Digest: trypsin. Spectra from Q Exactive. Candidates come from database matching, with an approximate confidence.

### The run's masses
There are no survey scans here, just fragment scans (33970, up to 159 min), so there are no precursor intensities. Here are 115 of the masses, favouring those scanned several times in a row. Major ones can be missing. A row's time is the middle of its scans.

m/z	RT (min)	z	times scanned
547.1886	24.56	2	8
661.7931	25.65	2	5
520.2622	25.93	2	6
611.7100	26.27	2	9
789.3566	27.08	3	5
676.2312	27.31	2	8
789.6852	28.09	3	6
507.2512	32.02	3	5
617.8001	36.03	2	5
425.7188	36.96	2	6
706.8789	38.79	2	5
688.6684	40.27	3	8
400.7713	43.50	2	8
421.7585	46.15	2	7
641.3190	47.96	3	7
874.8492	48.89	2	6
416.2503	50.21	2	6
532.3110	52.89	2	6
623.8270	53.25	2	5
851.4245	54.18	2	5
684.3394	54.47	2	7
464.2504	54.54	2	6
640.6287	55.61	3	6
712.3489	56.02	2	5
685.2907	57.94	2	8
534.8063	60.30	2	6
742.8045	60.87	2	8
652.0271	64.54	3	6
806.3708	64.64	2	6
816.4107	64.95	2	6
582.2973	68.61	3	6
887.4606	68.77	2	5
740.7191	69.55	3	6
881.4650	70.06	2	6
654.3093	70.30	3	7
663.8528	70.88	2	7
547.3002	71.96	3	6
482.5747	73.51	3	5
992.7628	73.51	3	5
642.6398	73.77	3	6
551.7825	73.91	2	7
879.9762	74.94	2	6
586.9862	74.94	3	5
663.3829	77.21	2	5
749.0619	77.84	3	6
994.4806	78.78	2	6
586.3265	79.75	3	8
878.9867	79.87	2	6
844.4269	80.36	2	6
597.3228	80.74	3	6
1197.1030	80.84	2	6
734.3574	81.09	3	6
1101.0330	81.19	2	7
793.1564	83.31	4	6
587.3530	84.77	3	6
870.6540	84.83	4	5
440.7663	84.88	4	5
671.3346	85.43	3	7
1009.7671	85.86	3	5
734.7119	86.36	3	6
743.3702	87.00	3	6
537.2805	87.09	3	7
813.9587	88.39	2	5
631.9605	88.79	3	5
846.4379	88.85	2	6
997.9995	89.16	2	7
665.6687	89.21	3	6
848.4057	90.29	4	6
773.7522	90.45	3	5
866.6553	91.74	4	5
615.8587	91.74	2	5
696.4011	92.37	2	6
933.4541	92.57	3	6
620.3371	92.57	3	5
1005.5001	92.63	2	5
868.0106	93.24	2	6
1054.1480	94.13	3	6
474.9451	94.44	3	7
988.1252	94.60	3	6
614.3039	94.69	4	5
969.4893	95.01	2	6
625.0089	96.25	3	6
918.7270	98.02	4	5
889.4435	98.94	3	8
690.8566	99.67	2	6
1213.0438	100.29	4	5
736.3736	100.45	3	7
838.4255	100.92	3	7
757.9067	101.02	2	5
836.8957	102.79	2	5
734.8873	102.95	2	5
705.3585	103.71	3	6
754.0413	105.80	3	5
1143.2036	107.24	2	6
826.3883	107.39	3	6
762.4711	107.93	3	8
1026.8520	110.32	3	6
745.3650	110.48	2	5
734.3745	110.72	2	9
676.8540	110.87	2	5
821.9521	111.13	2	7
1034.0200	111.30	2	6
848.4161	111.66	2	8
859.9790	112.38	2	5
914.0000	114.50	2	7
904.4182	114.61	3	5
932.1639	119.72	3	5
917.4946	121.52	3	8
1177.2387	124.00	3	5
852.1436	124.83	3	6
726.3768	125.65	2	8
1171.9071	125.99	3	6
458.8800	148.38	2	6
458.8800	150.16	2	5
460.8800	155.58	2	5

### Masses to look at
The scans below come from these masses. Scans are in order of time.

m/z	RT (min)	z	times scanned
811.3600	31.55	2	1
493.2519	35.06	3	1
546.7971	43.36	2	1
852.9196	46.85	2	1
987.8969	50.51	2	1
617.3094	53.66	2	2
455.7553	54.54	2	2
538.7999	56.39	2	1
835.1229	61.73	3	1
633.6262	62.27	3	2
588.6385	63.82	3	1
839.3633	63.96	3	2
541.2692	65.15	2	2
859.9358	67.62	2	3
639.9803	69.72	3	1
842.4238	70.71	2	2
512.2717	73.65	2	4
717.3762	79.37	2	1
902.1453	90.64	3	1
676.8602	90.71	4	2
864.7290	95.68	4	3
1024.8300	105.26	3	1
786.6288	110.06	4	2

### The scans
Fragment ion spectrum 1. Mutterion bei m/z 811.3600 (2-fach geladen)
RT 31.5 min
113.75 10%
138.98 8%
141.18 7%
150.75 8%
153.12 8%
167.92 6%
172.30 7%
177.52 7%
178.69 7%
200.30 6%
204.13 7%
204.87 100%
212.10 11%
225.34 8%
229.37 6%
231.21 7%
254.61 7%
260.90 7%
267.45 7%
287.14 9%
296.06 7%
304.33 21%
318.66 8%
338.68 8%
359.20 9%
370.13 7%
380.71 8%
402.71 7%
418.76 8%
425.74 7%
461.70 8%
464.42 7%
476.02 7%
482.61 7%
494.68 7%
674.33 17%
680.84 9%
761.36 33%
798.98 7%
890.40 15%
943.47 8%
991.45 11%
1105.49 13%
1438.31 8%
ID: AGTTGENTESPSMSPR
Confidence: 90%
Competing matches: nothing close
Peaks accounted for:
761.36  y7
674.33  y6
890.40  y8
1105.49  y10
991.45  y9
212.10  b3-H2O
359.20  y3

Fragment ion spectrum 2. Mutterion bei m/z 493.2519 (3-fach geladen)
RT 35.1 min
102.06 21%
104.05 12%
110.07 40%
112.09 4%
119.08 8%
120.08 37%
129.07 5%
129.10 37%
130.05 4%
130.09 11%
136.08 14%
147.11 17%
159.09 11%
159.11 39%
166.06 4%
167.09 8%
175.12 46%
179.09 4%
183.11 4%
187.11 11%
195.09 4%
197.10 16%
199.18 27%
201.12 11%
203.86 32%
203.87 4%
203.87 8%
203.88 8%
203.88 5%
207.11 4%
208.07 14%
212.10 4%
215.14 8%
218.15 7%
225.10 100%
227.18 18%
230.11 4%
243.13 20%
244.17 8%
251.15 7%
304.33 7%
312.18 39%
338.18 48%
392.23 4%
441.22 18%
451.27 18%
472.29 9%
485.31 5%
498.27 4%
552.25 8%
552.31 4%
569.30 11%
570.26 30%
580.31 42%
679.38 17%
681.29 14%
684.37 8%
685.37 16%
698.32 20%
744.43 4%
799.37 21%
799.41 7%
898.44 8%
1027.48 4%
ID: SHILEVTQEEHR
Confidence: 99%
Competing matches: nothing close
Peaks accounted for:
225.10  b2
338.18  b3
175.12  y1
580.31  b5
110.07  Imm-H
312.18  y2
570.26  y4
199.18  internal IL-CO
102.06  Imm-E
799.37  y6
698.32  y5
243.13  internal LE
227.18  internal IL
441.22  y3
451.27  b4
679.38  b6
197.10  a2
681.29  y5-NH3
201.12  internal VT
898.44  y7
552.25  y4-H2O
215.14  internal LE-CO
251.15  internal HI
183.11  internal VT-H2O
552.31  a5
230.11  internal TQ
212.10  internal TQ-H2O
1027.48  y8
112.09  Imm-R-NH3

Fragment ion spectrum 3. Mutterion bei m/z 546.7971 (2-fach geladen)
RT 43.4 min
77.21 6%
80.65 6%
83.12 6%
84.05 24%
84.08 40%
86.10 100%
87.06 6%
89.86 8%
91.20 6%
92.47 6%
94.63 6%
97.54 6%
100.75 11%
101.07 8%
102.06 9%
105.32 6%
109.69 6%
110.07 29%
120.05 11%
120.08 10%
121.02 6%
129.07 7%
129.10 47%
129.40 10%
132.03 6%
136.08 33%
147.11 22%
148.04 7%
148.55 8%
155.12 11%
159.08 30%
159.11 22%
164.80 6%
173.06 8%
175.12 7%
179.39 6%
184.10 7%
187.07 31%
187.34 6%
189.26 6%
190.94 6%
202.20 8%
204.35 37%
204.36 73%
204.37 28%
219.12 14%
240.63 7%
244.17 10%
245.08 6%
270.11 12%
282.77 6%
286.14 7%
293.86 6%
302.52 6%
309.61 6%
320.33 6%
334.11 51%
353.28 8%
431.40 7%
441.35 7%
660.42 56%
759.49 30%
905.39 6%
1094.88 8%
ID: DAM(+15.99)VIFRPK
Confidence: 95%
Competing matches: nothing close
Peaks accounted for:
86.10  Imm-L/I
660.42  y5
334.11  b3
129.10  y1-H2O
84.08  Imm-K-NH3
187.07  b2
759.49  y6
159.08  a2
147.11  y1
270.11  b3-CH4SO
244.17  y2
120.08  Imm-F

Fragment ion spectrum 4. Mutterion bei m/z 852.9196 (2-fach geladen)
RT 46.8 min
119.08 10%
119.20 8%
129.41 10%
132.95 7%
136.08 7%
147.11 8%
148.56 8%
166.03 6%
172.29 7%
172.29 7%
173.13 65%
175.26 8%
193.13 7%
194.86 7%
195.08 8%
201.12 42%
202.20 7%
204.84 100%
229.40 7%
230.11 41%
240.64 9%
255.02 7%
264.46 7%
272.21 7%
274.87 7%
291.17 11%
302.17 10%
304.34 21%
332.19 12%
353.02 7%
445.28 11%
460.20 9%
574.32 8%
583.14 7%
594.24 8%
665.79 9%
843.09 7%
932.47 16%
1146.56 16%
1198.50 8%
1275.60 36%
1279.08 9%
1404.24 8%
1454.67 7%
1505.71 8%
ID: TVTQEDVTQEELGGAK
Confidence: 99%
Competing matches: nothing close
Peaks accounted for:
173.13  a2
201.12  b2
1275.60  y12
932.47  y9
1146.56  y11
332.19  y4
445.28  y5
302.17  b3
574.32  y6
147.11  y1

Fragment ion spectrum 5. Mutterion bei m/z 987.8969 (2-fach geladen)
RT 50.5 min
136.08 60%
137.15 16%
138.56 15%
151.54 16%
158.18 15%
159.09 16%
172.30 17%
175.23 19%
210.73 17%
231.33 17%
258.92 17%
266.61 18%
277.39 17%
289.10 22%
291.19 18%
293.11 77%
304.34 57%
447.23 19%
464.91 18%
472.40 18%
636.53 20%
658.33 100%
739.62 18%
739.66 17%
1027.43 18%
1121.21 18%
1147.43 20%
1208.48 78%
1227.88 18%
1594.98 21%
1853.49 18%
ID: YESC(+57.02)QVC(+57.02)EC(+57.02)TPNNWK
Confidence: 90%
Competing matches: nothing close
Peaks accounted for:
658.33  y5
1208.48  y9
293.11  b2
136.08  Imm-Y
289.10  internal C(+57.02)Q
447.23  y3
159.09  Imm-W

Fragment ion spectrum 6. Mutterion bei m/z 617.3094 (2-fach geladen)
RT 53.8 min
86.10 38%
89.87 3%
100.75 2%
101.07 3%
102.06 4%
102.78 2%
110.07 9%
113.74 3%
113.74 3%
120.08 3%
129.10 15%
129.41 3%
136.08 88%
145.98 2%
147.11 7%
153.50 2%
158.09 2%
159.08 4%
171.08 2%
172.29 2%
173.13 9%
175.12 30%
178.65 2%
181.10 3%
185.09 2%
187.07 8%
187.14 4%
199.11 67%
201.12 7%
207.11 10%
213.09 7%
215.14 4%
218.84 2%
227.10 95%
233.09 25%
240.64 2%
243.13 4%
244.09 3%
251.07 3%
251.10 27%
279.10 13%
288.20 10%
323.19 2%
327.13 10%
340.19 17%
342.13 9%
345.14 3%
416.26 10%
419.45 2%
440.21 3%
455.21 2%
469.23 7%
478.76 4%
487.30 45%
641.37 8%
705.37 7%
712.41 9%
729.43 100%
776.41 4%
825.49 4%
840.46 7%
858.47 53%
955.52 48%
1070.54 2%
ID: unidentified

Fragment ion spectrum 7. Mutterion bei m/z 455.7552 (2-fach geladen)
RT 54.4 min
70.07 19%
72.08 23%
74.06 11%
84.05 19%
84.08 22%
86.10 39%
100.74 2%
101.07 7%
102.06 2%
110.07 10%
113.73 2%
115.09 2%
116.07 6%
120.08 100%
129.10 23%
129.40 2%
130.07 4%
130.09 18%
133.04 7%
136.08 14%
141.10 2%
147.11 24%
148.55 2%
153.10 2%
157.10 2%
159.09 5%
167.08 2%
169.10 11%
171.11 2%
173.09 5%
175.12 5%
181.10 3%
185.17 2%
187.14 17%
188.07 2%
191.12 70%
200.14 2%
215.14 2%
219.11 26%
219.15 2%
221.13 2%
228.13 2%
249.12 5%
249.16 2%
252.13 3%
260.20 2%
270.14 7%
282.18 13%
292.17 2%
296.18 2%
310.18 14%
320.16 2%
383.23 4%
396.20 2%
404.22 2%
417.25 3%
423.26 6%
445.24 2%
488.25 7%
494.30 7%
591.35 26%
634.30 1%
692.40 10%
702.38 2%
ID: AFTPALYK
Confidence: 99%
Competing matches: nothing close
Peaks accounted for:
120.08  Imm-F
191.12  a2
86.10  Imm-L/I
591.35  y5
219.11  b2
147.11  y1
129.10  y1-H2O
84.08  Imm-K-NH3
70.07  Imm-P
130.09  y1-NH3
136.08  Imm-Y
310.18  y2
282.18  internal PAL
169.10  internal PA
74.06  Imm-T
692.40  y6
488.25  b5
494.30  y4
270.14  internal TPA
423.26  y3
249.12  internal FT
383.23  internal TPAL
252.13  internal TPA-H2O
445.24  internal PALY
292.17  a3
141.10  internal PA-CO
221.13  internal FT-CO
320.16  b3
296.18  y5^2

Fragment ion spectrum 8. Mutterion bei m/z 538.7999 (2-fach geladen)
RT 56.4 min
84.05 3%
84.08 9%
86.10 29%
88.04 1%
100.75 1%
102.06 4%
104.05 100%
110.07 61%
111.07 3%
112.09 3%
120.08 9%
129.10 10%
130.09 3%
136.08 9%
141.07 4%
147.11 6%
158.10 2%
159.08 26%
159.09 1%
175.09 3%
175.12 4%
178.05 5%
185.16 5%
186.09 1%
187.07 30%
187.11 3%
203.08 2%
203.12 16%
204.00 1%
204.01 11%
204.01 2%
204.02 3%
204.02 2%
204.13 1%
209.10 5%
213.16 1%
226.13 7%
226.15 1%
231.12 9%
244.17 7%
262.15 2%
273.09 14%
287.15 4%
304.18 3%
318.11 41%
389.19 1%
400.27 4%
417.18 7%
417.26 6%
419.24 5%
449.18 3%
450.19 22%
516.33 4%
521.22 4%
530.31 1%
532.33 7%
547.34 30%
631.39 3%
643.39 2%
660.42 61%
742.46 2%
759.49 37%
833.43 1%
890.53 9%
Relative to scan 3, this peptide measures about 15.99 Da lighter. Recurring here: scan 3's b2, y1, y2, y5 and y6. Shifted by that mass: scan 3's b3 to 318.11.
ID: DAMVIFRPK
Confidence: 99%
Competing matches: nothing close
Peaks accounted for:
104.05  Imm-M
660.42  y5
318.11  b3
759.49  y6
547.34  y4
187.07  b2
86.10  Imm-L/I
159.08  a2
203.12  internal MV-CO
129.10  y1-H2O
120.08  Imm-F
84.08  Imm-K-NH3
231.12  internal MV
890.53  y7
417.18  b4
244.17  y2
417.26  internal IFR
147.11  y1
185.16  internal VI-CO
400.27  y3
516.33  internal VIFR
130.09  y1-NH3
175.09  internal AM-CO
304.18  internal FR
112.09  Imm-R-NH3
203.08  internal AM
643.39  y5-NH3
742.46  y6-NH3
389.19  a4
226.15  y2-H2O
213.16  internal VI
530.31  y4-NH3
88.04  a1
833.43  b7

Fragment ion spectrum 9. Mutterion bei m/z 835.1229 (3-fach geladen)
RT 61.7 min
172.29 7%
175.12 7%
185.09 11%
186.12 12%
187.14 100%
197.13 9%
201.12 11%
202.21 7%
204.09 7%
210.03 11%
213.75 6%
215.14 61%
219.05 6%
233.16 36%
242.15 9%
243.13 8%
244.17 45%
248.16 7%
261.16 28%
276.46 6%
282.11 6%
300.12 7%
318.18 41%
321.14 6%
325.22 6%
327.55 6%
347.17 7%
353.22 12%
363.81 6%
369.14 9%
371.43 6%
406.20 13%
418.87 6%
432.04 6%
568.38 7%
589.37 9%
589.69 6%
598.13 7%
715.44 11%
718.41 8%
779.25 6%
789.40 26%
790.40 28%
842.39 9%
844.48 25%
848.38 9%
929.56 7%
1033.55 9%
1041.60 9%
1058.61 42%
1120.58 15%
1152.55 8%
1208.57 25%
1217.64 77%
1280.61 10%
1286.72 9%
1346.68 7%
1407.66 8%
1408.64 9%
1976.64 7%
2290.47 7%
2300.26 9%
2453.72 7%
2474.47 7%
ID: TLTGKTITLEVEPSDSIENVKTK
Confidence: 99%
Competing matches: nothing close
Peaks accounted for:
187.14  a2
1217.64  y11
215.14  b2
1058.61  b10
1120.58  y10
186.12  internal GK
715.44  b7
185.09  internal PS
201.12  internal SI
1286.72  b12
1033.55  y9
589.37  y5
242.15  b5-H2O^2
197.13  b2-H2O
243.13  internal LE
718.41  y6
1346.68  y12
300.12  internal PSD
248.16  y2
929.56  b9
282.11  internal PSD-H2O

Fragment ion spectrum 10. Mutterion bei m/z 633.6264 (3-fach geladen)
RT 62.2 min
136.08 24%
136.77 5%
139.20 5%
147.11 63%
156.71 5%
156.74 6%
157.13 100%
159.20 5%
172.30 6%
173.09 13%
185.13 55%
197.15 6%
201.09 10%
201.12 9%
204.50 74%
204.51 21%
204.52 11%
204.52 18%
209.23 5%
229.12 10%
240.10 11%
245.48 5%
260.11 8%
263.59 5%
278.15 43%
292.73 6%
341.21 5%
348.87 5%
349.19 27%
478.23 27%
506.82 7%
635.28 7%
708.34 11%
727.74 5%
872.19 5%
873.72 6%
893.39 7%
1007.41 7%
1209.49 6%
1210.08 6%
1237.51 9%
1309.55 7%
ID: LAEQAERYDDMVEAMK
Confidence: 90%
Competing matches: nothing close
Peaks accounted for:
157.13  a2
147.11  y1
185.13  b2
278.15  y2
349.19  y3
478.23  y4
136.08  Imm-Y
173.09  internal AE-CO
708.34  y6
229.12  internal VE
201.09  internal AE
201.12  internal VE-CO
893.39  y15^2

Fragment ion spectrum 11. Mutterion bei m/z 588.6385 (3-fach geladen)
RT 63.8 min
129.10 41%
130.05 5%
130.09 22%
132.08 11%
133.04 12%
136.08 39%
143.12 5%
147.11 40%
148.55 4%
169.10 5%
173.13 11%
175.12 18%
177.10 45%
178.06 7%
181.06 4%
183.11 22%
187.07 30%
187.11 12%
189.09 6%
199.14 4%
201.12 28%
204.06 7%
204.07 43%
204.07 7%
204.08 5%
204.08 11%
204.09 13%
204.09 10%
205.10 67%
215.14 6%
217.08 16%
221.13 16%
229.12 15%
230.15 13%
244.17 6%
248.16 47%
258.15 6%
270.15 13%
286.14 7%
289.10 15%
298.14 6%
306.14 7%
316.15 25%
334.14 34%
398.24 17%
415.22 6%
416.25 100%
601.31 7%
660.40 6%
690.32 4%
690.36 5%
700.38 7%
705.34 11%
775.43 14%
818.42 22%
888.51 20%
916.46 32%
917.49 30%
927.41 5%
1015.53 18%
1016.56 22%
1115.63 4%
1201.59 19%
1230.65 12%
ID: FGEVTDVVVMRDPATK
Confidence: 99%
Competing matches: nothing close
Peaks accounted for:
416.25  y4
205.10  b2
248.16  y2
177.10  a2
129.10  y1-H2O
147.11  y1
334.14  b3
187.07  internal GE
917.49  y8
201.12  internal VT
316.15  internal VTD
130.09  y1-NH3
1016.56  y9
183.11  internal VT-H2O
818.42  y7
398.24  y4-H2O
217.08  internal TD
229.12  internal EV
270.15  internal PAT
230.15  y2-H2O
1230.65  y11
173.13  internal VT-CO
306.14  a3
286.14  internal GEV
189.09  internal TD-CO
415.22  internal VTDV
298.14  internal VTD-H2O
169.10  internal PA
199.14  internal VV
1115.63  y10

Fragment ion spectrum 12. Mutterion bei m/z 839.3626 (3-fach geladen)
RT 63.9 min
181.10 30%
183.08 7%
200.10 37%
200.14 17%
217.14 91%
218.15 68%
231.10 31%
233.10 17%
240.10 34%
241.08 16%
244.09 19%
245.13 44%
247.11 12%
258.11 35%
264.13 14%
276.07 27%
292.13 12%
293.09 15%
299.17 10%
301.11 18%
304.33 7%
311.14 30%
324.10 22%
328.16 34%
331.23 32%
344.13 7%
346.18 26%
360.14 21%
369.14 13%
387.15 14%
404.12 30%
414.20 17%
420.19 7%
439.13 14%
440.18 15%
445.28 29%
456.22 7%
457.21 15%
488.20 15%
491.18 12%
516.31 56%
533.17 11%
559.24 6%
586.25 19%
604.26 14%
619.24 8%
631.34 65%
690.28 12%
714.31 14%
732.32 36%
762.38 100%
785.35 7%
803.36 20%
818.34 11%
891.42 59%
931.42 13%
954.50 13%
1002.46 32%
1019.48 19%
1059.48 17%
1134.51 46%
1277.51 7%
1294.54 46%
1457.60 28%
ID: IMTEEQAQQYC(+57.02)DQEMDANLAK
Confidence: 99%
Competing matches: nothing close
Peaks accounted for:
762.38  y7
217.14  a2
218.15  y2
631.34  y6
891.42  y8
516.31  y5
1134.51  y10
1294.54  y11
245.13  b2
200.10  internal QA
732.32  b6
258.11  internal EQ
328.16  internal QAQ
240.10  internal EQ-H2O
331.23  y3
1002.46  y9-NH3
231.10  internal TE
404.12  internal C(+57.02)DQ
445.28  y4
1457.60  y12
276.07  internal C(+57.02)D
346.18  b3
324.10  internal YC(+57.02)
360.14  internal TEE
803.36  b7
586.25  b5-H2O
244.09  internal DQ
1019.48  y9
301.11  internal DAN
1059.48  b9
233.10  internal MT
414.20  internal DANL
200.14  y2-H2O
457.21  b4-H2O
488.20  internal TEEQ
264.13  internal QY-CO
387.15  internal EEQ
439.13  internal YC(+57.02)D
714.31  b6-H2O
604.26  b5
931.42  b8
369.14  internal EEQ-H2O
491.18  internal MTEE
292.13  internal QY
533.17  internal C(+57.02)DQE
299.17  internal ANL
456.22  internal QAQQ
785.35  b7-H2O
420.19  internal QQY
1277.51  y11-NH3

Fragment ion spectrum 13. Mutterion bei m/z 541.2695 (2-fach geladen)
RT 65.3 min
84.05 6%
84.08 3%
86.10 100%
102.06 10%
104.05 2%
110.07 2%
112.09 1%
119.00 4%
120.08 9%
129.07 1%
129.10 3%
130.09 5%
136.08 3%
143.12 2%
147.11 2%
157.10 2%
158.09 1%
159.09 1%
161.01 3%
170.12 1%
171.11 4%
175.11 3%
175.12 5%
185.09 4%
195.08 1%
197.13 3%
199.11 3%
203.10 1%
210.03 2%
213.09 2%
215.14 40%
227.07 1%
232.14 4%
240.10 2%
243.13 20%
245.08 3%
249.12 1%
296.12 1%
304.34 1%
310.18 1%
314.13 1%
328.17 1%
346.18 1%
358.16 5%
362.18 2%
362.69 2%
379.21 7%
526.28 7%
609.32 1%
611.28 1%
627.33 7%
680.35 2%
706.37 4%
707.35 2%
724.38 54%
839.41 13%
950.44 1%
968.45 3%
ID: LEDPTFFGR
Confidence: 99%
Competing matches: nothing close
Peaks accounted for:
86.10  Imm-L/I
724.38  y6
215.14  a2
243.13  b2
839.41  y7
102.06  Imm-E
120.08  Imm-F
526.28  y4
379.21  y3
627.33  y5
84.05  Imm-E-H2O
175.12  y1
358.16  b3
171.11  internal PT-CO
185.09  internal DP-CO
706.37  y6-H2O
232.14  y2
968.45  y8
199.11  internal PT
245.08  internal ED
213.09  internal DP
362.69  y6^2
362.18  y3-NH3
707.35  y6-NH3
296.12  internal DPT-H2O
227.07  internal ED-H2O
346.18  internal PTF
609.32  y5-H2O
158.09  y1-NH3
112.09  Imm-R-NH3
328.17  internal PTF-H2O
314.13  internal DPT
249.12  internal TF
950.44  y8-H2O

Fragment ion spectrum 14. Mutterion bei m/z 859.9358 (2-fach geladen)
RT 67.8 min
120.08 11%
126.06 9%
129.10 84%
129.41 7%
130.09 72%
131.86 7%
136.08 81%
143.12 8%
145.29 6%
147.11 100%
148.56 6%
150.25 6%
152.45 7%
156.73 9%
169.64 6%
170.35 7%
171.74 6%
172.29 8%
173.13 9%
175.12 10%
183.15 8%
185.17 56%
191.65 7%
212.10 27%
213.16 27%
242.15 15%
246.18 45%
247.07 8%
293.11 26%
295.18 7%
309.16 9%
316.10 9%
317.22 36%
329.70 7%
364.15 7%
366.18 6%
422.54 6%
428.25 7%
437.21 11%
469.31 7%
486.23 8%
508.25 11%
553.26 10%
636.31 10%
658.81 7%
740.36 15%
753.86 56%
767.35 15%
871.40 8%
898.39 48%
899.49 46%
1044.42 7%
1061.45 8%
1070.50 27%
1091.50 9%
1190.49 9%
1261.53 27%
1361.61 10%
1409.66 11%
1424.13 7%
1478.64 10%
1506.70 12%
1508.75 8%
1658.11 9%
ID: IVPPNQAQMMYEAVK
Confidence: 99%
Competing matches: nothing close
Peaks accounted for:
147.11  y1
129.10  y1-H2O
136.08  Imm-Y
130.09  y1-NH3
753.86  y13^2
185.17  a2
246.18  y2
317.22  y3
213.16  b2
1070.50  y9
212.10  internal PN
293.11  internal YE
740.36  y6
1506.70  y13
437.21  internal PPNQ
1409.66  y12
508.25  internal PPNQA
636.31  internal PPNQAQ
309.16  internal PPN
871.40  y7
428.25  y4-H2O
364.15  internal YEA

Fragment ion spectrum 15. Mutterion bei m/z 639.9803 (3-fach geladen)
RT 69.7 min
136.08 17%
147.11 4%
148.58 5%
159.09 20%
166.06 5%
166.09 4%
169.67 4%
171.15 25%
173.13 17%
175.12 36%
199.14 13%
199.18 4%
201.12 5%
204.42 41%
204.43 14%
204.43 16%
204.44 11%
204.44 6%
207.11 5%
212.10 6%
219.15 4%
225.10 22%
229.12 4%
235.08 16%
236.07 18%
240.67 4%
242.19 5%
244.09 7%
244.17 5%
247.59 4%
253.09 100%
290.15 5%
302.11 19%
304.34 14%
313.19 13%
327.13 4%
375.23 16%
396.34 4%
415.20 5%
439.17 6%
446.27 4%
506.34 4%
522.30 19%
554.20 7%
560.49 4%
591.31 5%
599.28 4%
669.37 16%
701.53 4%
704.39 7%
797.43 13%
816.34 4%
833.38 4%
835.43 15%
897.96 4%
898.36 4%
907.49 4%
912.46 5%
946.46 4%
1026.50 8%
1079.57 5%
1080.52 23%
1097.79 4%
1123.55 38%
ID: DHWDIKPNDQFFVTR
Confidence: 99%
Competing matches: nothing close
Peaks accounted for:
253.09  b2
1123.55  y9
175.12  y1
225.10  a2
159.09  Imm-W
522.30  y4
302.11  internal WD
173.13  internal VT-CO
669.37  y5
375.23  y3
235.08  b2-H2O
797.43  y6
1026.50  y8
554.20  b4
244.09  internal DQ
212.10  internal PN
439.17  b3
415.20  internal WDI
242.19  internal IK
912.46  y7
201.12  internal VT
229.12  internal DI
327.13  internal PND

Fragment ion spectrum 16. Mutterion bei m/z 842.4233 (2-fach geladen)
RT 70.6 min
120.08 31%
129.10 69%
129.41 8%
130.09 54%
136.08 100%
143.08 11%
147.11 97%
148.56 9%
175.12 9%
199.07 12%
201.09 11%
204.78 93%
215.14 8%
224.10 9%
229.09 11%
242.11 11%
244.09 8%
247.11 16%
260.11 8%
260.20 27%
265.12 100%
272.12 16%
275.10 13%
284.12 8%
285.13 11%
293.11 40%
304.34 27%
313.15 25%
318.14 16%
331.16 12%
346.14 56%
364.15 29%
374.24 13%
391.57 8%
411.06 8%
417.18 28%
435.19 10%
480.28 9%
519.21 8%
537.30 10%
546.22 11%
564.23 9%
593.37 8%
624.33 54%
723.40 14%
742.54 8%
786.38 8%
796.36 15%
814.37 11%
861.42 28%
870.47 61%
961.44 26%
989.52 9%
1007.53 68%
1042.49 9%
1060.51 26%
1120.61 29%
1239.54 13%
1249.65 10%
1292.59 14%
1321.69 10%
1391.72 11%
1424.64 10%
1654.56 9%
ID: none found

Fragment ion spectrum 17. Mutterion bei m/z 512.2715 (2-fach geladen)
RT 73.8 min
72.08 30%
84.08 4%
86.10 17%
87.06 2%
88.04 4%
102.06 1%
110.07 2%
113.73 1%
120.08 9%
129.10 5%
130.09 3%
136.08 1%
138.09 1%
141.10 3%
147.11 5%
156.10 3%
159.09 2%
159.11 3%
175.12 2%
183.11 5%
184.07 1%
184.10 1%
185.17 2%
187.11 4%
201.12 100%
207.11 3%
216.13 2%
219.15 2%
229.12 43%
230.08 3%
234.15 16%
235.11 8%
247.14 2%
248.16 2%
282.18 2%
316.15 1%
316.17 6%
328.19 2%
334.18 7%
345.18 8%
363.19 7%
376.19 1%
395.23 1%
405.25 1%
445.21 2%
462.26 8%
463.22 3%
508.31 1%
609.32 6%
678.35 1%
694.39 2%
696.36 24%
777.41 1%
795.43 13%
ID: DLVSFVESK
Confidence: 99%
Competing matches: nothing close
Peaks accounted for:
201.12  a2
229.12  b2
72.08  Imm-V
696.36  y6
86.10  Imm-L/I
234.15  y2
795.43  y7
120.08  Imm-F
235.11  internal SF
345.18  y3-H2O
462.26  y4
334.18  internal VSF
363.19  y3
316.17  internal VSF-H2O
609.32  y5
147.11  y1
129.10  y1-H2O
187.11  internal VS
88.04  a1
84.08  Imm-K-NH3
463.22  internal SFVE
130.09  y1-NH3
207.11  internal SF-CO
159.11  internal VS-CO
219.15  internal FV-CO
328.19  b3
216.13  y2-H2O
247.14  internal FV
376.19  internal FVE
678.35  y6-H2O
102.06  Imm-E
316.15  internal VES
777.41  y7-H2O

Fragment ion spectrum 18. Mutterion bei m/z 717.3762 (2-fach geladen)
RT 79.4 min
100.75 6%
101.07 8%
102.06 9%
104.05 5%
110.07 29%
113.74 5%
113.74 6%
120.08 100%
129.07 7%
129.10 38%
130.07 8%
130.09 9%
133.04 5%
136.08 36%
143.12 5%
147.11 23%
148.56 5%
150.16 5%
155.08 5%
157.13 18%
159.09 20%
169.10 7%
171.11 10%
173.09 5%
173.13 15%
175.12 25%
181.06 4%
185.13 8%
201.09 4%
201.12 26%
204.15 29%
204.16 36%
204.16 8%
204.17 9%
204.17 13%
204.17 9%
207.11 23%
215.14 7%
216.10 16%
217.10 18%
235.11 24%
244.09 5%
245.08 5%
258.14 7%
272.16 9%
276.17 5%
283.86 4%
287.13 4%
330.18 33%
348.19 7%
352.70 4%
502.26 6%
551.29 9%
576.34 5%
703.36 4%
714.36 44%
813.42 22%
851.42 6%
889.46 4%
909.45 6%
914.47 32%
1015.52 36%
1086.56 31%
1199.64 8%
ID: FSLATTVYFQTR
Confidence: 99%
Competing matches: nothing close
Peaks accounted for:
120.08  Imm-F
714.36  y5
1015.52  y8
136.08  Imm-Y
330.18  b3-H2O
914.47  y7
1086.56  y9
201.12  internal SL
175.12  y1
235.11  b2
207.11  a2
813.42  y6
157.13  internal LA-CO
217.10  b2-H2O
173.13  internal SL-CO
551.29  y4
272.16  internal SLA
185.13  internal LA
101.07  Imm-Q
1199.64  y10
348.19  b3
502.26  b5-H2O
276.17  y2
173.09  internal AT
155.08  internal AT-H2O

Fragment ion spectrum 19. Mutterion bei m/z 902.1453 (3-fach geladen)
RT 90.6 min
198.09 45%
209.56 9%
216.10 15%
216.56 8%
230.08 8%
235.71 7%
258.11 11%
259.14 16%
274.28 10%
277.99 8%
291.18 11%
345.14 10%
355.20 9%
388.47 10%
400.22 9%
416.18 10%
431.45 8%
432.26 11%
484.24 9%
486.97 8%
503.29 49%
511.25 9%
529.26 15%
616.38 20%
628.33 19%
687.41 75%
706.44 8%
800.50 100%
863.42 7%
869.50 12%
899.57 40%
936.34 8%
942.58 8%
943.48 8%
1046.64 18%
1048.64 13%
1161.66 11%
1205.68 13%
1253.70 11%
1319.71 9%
ID: ASGAELVKITSQDENDFVLALAREK
Confidence: 99%
Competing matches: nothing close
Peaks accounted for:
800.50  y7
687.41  y6
503.29  y4
198.09  b3-H2O
899.57  y8
616.38  y5
628.33  b7
1046.64  y9
529.26  b6
216.10  b3
869.50  b9
1161.66  y10
258.11  internal GAE
432.26  y3
416.18  b5
345.14  internal SGAE
511.25  b6-H2O
230.08  internal ND

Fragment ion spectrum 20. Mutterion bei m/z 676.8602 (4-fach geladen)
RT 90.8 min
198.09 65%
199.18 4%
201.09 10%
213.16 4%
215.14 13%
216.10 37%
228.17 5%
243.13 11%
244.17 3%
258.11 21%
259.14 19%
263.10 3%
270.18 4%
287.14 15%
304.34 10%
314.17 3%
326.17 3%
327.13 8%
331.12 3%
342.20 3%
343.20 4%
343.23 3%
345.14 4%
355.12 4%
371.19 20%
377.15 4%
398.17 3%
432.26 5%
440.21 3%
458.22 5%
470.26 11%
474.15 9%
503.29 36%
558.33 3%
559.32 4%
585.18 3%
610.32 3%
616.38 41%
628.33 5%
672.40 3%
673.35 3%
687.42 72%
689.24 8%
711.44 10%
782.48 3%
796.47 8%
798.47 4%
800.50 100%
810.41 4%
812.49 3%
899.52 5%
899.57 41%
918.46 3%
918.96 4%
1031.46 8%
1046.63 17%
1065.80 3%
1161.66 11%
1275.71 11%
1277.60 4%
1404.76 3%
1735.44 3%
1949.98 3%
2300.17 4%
Same neutral mass as scan 19, at another charge and at about the same time. Recurring here: that scan's y3, y4, y5, y6, y7, y8, y9 and y10.
ID: ASGAELVKITSQDENDFVLALAREK
Confidence: 99%
Competing matches: nothing close
Peaks accounted for:
800.50  y7
687.42  y6
198.09  b3-H2O
899.57  y8
616.38  y5
216.10  b3
503.29  y4
258.11  internal GAE
371.19  internal GAEL
259.14  a4
1046.63  y9
287.14  b4
215.14  internal IT
243.13  internal EL
1275.71  y11
1161.66  y10
201.09  internal AE
474.15  internal DEND
432.26  y3
228.17  internal VK
628.33  b7
918.96  y16^2 isotope
345.14  internal SGAE
213.16  internal LV
377.15  internal NDF
342.20  internal ELV
314.17  internal AEL
331.12  internal SQD
918.46  y16^2
610.32  b7-H2O
398.17  b5-H2O
263.10  internal DF
343.23  internal KIT
1404.76  y12
782.48  y7-H2O

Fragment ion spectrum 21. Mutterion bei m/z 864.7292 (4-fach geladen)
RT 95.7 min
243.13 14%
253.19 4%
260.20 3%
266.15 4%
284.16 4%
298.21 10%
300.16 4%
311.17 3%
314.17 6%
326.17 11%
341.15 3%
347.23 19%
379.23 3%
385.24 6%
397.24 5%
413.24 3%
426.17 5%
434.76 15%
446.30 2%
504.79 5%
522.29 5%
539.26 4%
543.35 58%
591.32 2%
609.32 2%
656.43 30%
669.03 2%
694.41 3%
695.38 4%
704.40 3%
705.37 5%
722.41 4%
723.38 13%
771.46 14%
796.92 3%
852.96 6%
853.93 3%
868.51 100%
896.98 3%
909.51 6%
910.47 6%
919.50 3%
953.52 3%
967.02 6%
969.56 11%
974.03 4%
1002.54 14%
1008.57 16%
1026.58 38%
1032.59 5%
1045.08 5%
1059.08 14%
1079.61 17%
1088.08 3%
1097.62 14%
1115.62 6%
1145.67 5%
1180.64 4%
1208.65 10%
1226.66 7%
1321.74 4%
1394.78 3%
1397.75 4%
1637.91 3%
ID: not identified

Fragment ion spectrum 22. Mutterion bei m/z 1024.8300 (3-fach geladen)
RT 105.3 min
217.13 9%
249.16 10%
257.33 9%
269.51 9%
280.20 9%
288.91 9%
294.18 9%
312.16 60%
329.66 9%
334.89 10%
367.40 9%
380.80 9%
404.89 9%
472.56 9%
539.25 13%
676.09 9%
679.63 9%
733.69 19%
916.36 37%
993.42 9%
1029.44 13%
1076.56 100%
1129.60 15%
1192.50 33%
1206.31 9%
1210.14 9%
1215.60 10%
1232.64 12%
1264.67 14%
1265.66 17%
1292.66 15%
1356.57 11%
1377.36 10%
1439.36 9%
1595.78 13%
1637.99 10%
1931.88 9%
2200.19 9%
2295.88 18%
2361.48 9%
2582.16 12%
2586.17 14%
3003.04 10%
ID: FTLTVRPAENYPVDLYYLMDMSSSMK via the M+1 peak
Confidence: 60%
Competing matches: something else (prob. 40%)
Peaks accounted for:
916.36  y8
1192.50  y10
1265.66  a11 isotope
1129.60  b10
1292.66  b11
1264.67  a11
539.25  y5
1029.44  y9

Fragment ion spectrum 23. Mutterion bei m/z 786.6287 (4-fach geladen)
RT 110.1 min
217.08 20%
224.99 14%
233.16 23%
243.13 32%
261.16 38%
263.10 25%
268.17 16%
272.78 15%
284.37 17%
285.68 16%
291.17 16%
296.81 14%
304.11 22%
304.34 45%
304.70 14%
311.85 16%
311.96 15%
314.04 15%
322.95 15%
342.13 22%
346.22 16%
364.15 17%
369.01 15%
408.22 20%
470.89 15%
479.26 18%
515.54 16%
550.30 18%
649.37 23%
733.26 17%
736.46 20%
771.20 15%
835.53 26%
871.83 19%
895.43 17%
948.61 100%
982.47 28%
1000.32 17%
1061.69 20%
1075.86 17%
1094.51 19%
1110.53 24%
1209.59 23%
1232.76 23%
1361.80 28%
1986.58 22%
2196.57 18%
ID: ISTDFLEEEITKFEDHVQSMDVAAFNK
Confidence: 90%
Competing matches: nothing close
Peaks accounted for:
261.16  y2
982.47  y9
1110.53  y10
649.37  y6
1209.59  y11
304.11  internal STD
408.22  y3
479.26  y4
550.30  y5
895.43  y8
364.15  internal TDF

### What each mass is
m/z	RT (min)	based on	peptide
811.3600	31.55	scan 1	AGTTGENTESPSMSPR
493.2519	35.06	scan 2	SHILEVTQEEHR
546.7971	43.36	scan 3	DAM(+15.99)VIFRPK
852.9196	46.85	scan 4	TVTQEDVTQEELGGAK
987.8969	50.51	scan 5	YESC(+57.02)QVC(+57.02)EC(+57.02)TPNNWK
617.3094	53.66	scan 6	unassigned
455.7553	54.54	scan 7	AFTPALYK
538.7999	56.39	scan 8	DAMVIFRPK
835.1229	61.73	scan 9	TLTGKTITLEVEPSDSIENVKTK
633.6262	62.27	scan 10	LAEQAERYDDMVEAMK
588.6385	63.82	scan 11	FGEVTDVVVMRDPATK
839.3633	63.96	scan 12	IMTEEQAQQYC(+57.02)DQEMDANLAK
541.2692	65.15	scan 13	LEDPTFFGR
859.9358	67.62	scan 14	IVPPNQAQMMYEAVK
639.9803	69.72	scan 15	DHWDIKPNDQFFVTR
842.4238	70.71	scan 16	unassigned
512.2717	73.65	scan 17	DLVSFVESK
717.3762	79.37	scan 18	FSLATTVYFQTR
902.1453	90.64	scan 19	ASGAELVKITSQDENDFVLALAREK
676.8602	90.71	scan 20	ASGAELVKITSQDENDFVLALAREK
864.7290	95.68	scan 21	unassigned
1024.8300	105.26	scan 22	FTLTVRPAENYPVDLYYLMDMSSSMK via the M+1 peak (uncertain)
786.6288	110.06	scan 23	ISTDFLEEEITKFEDHVQSMDVAAFNK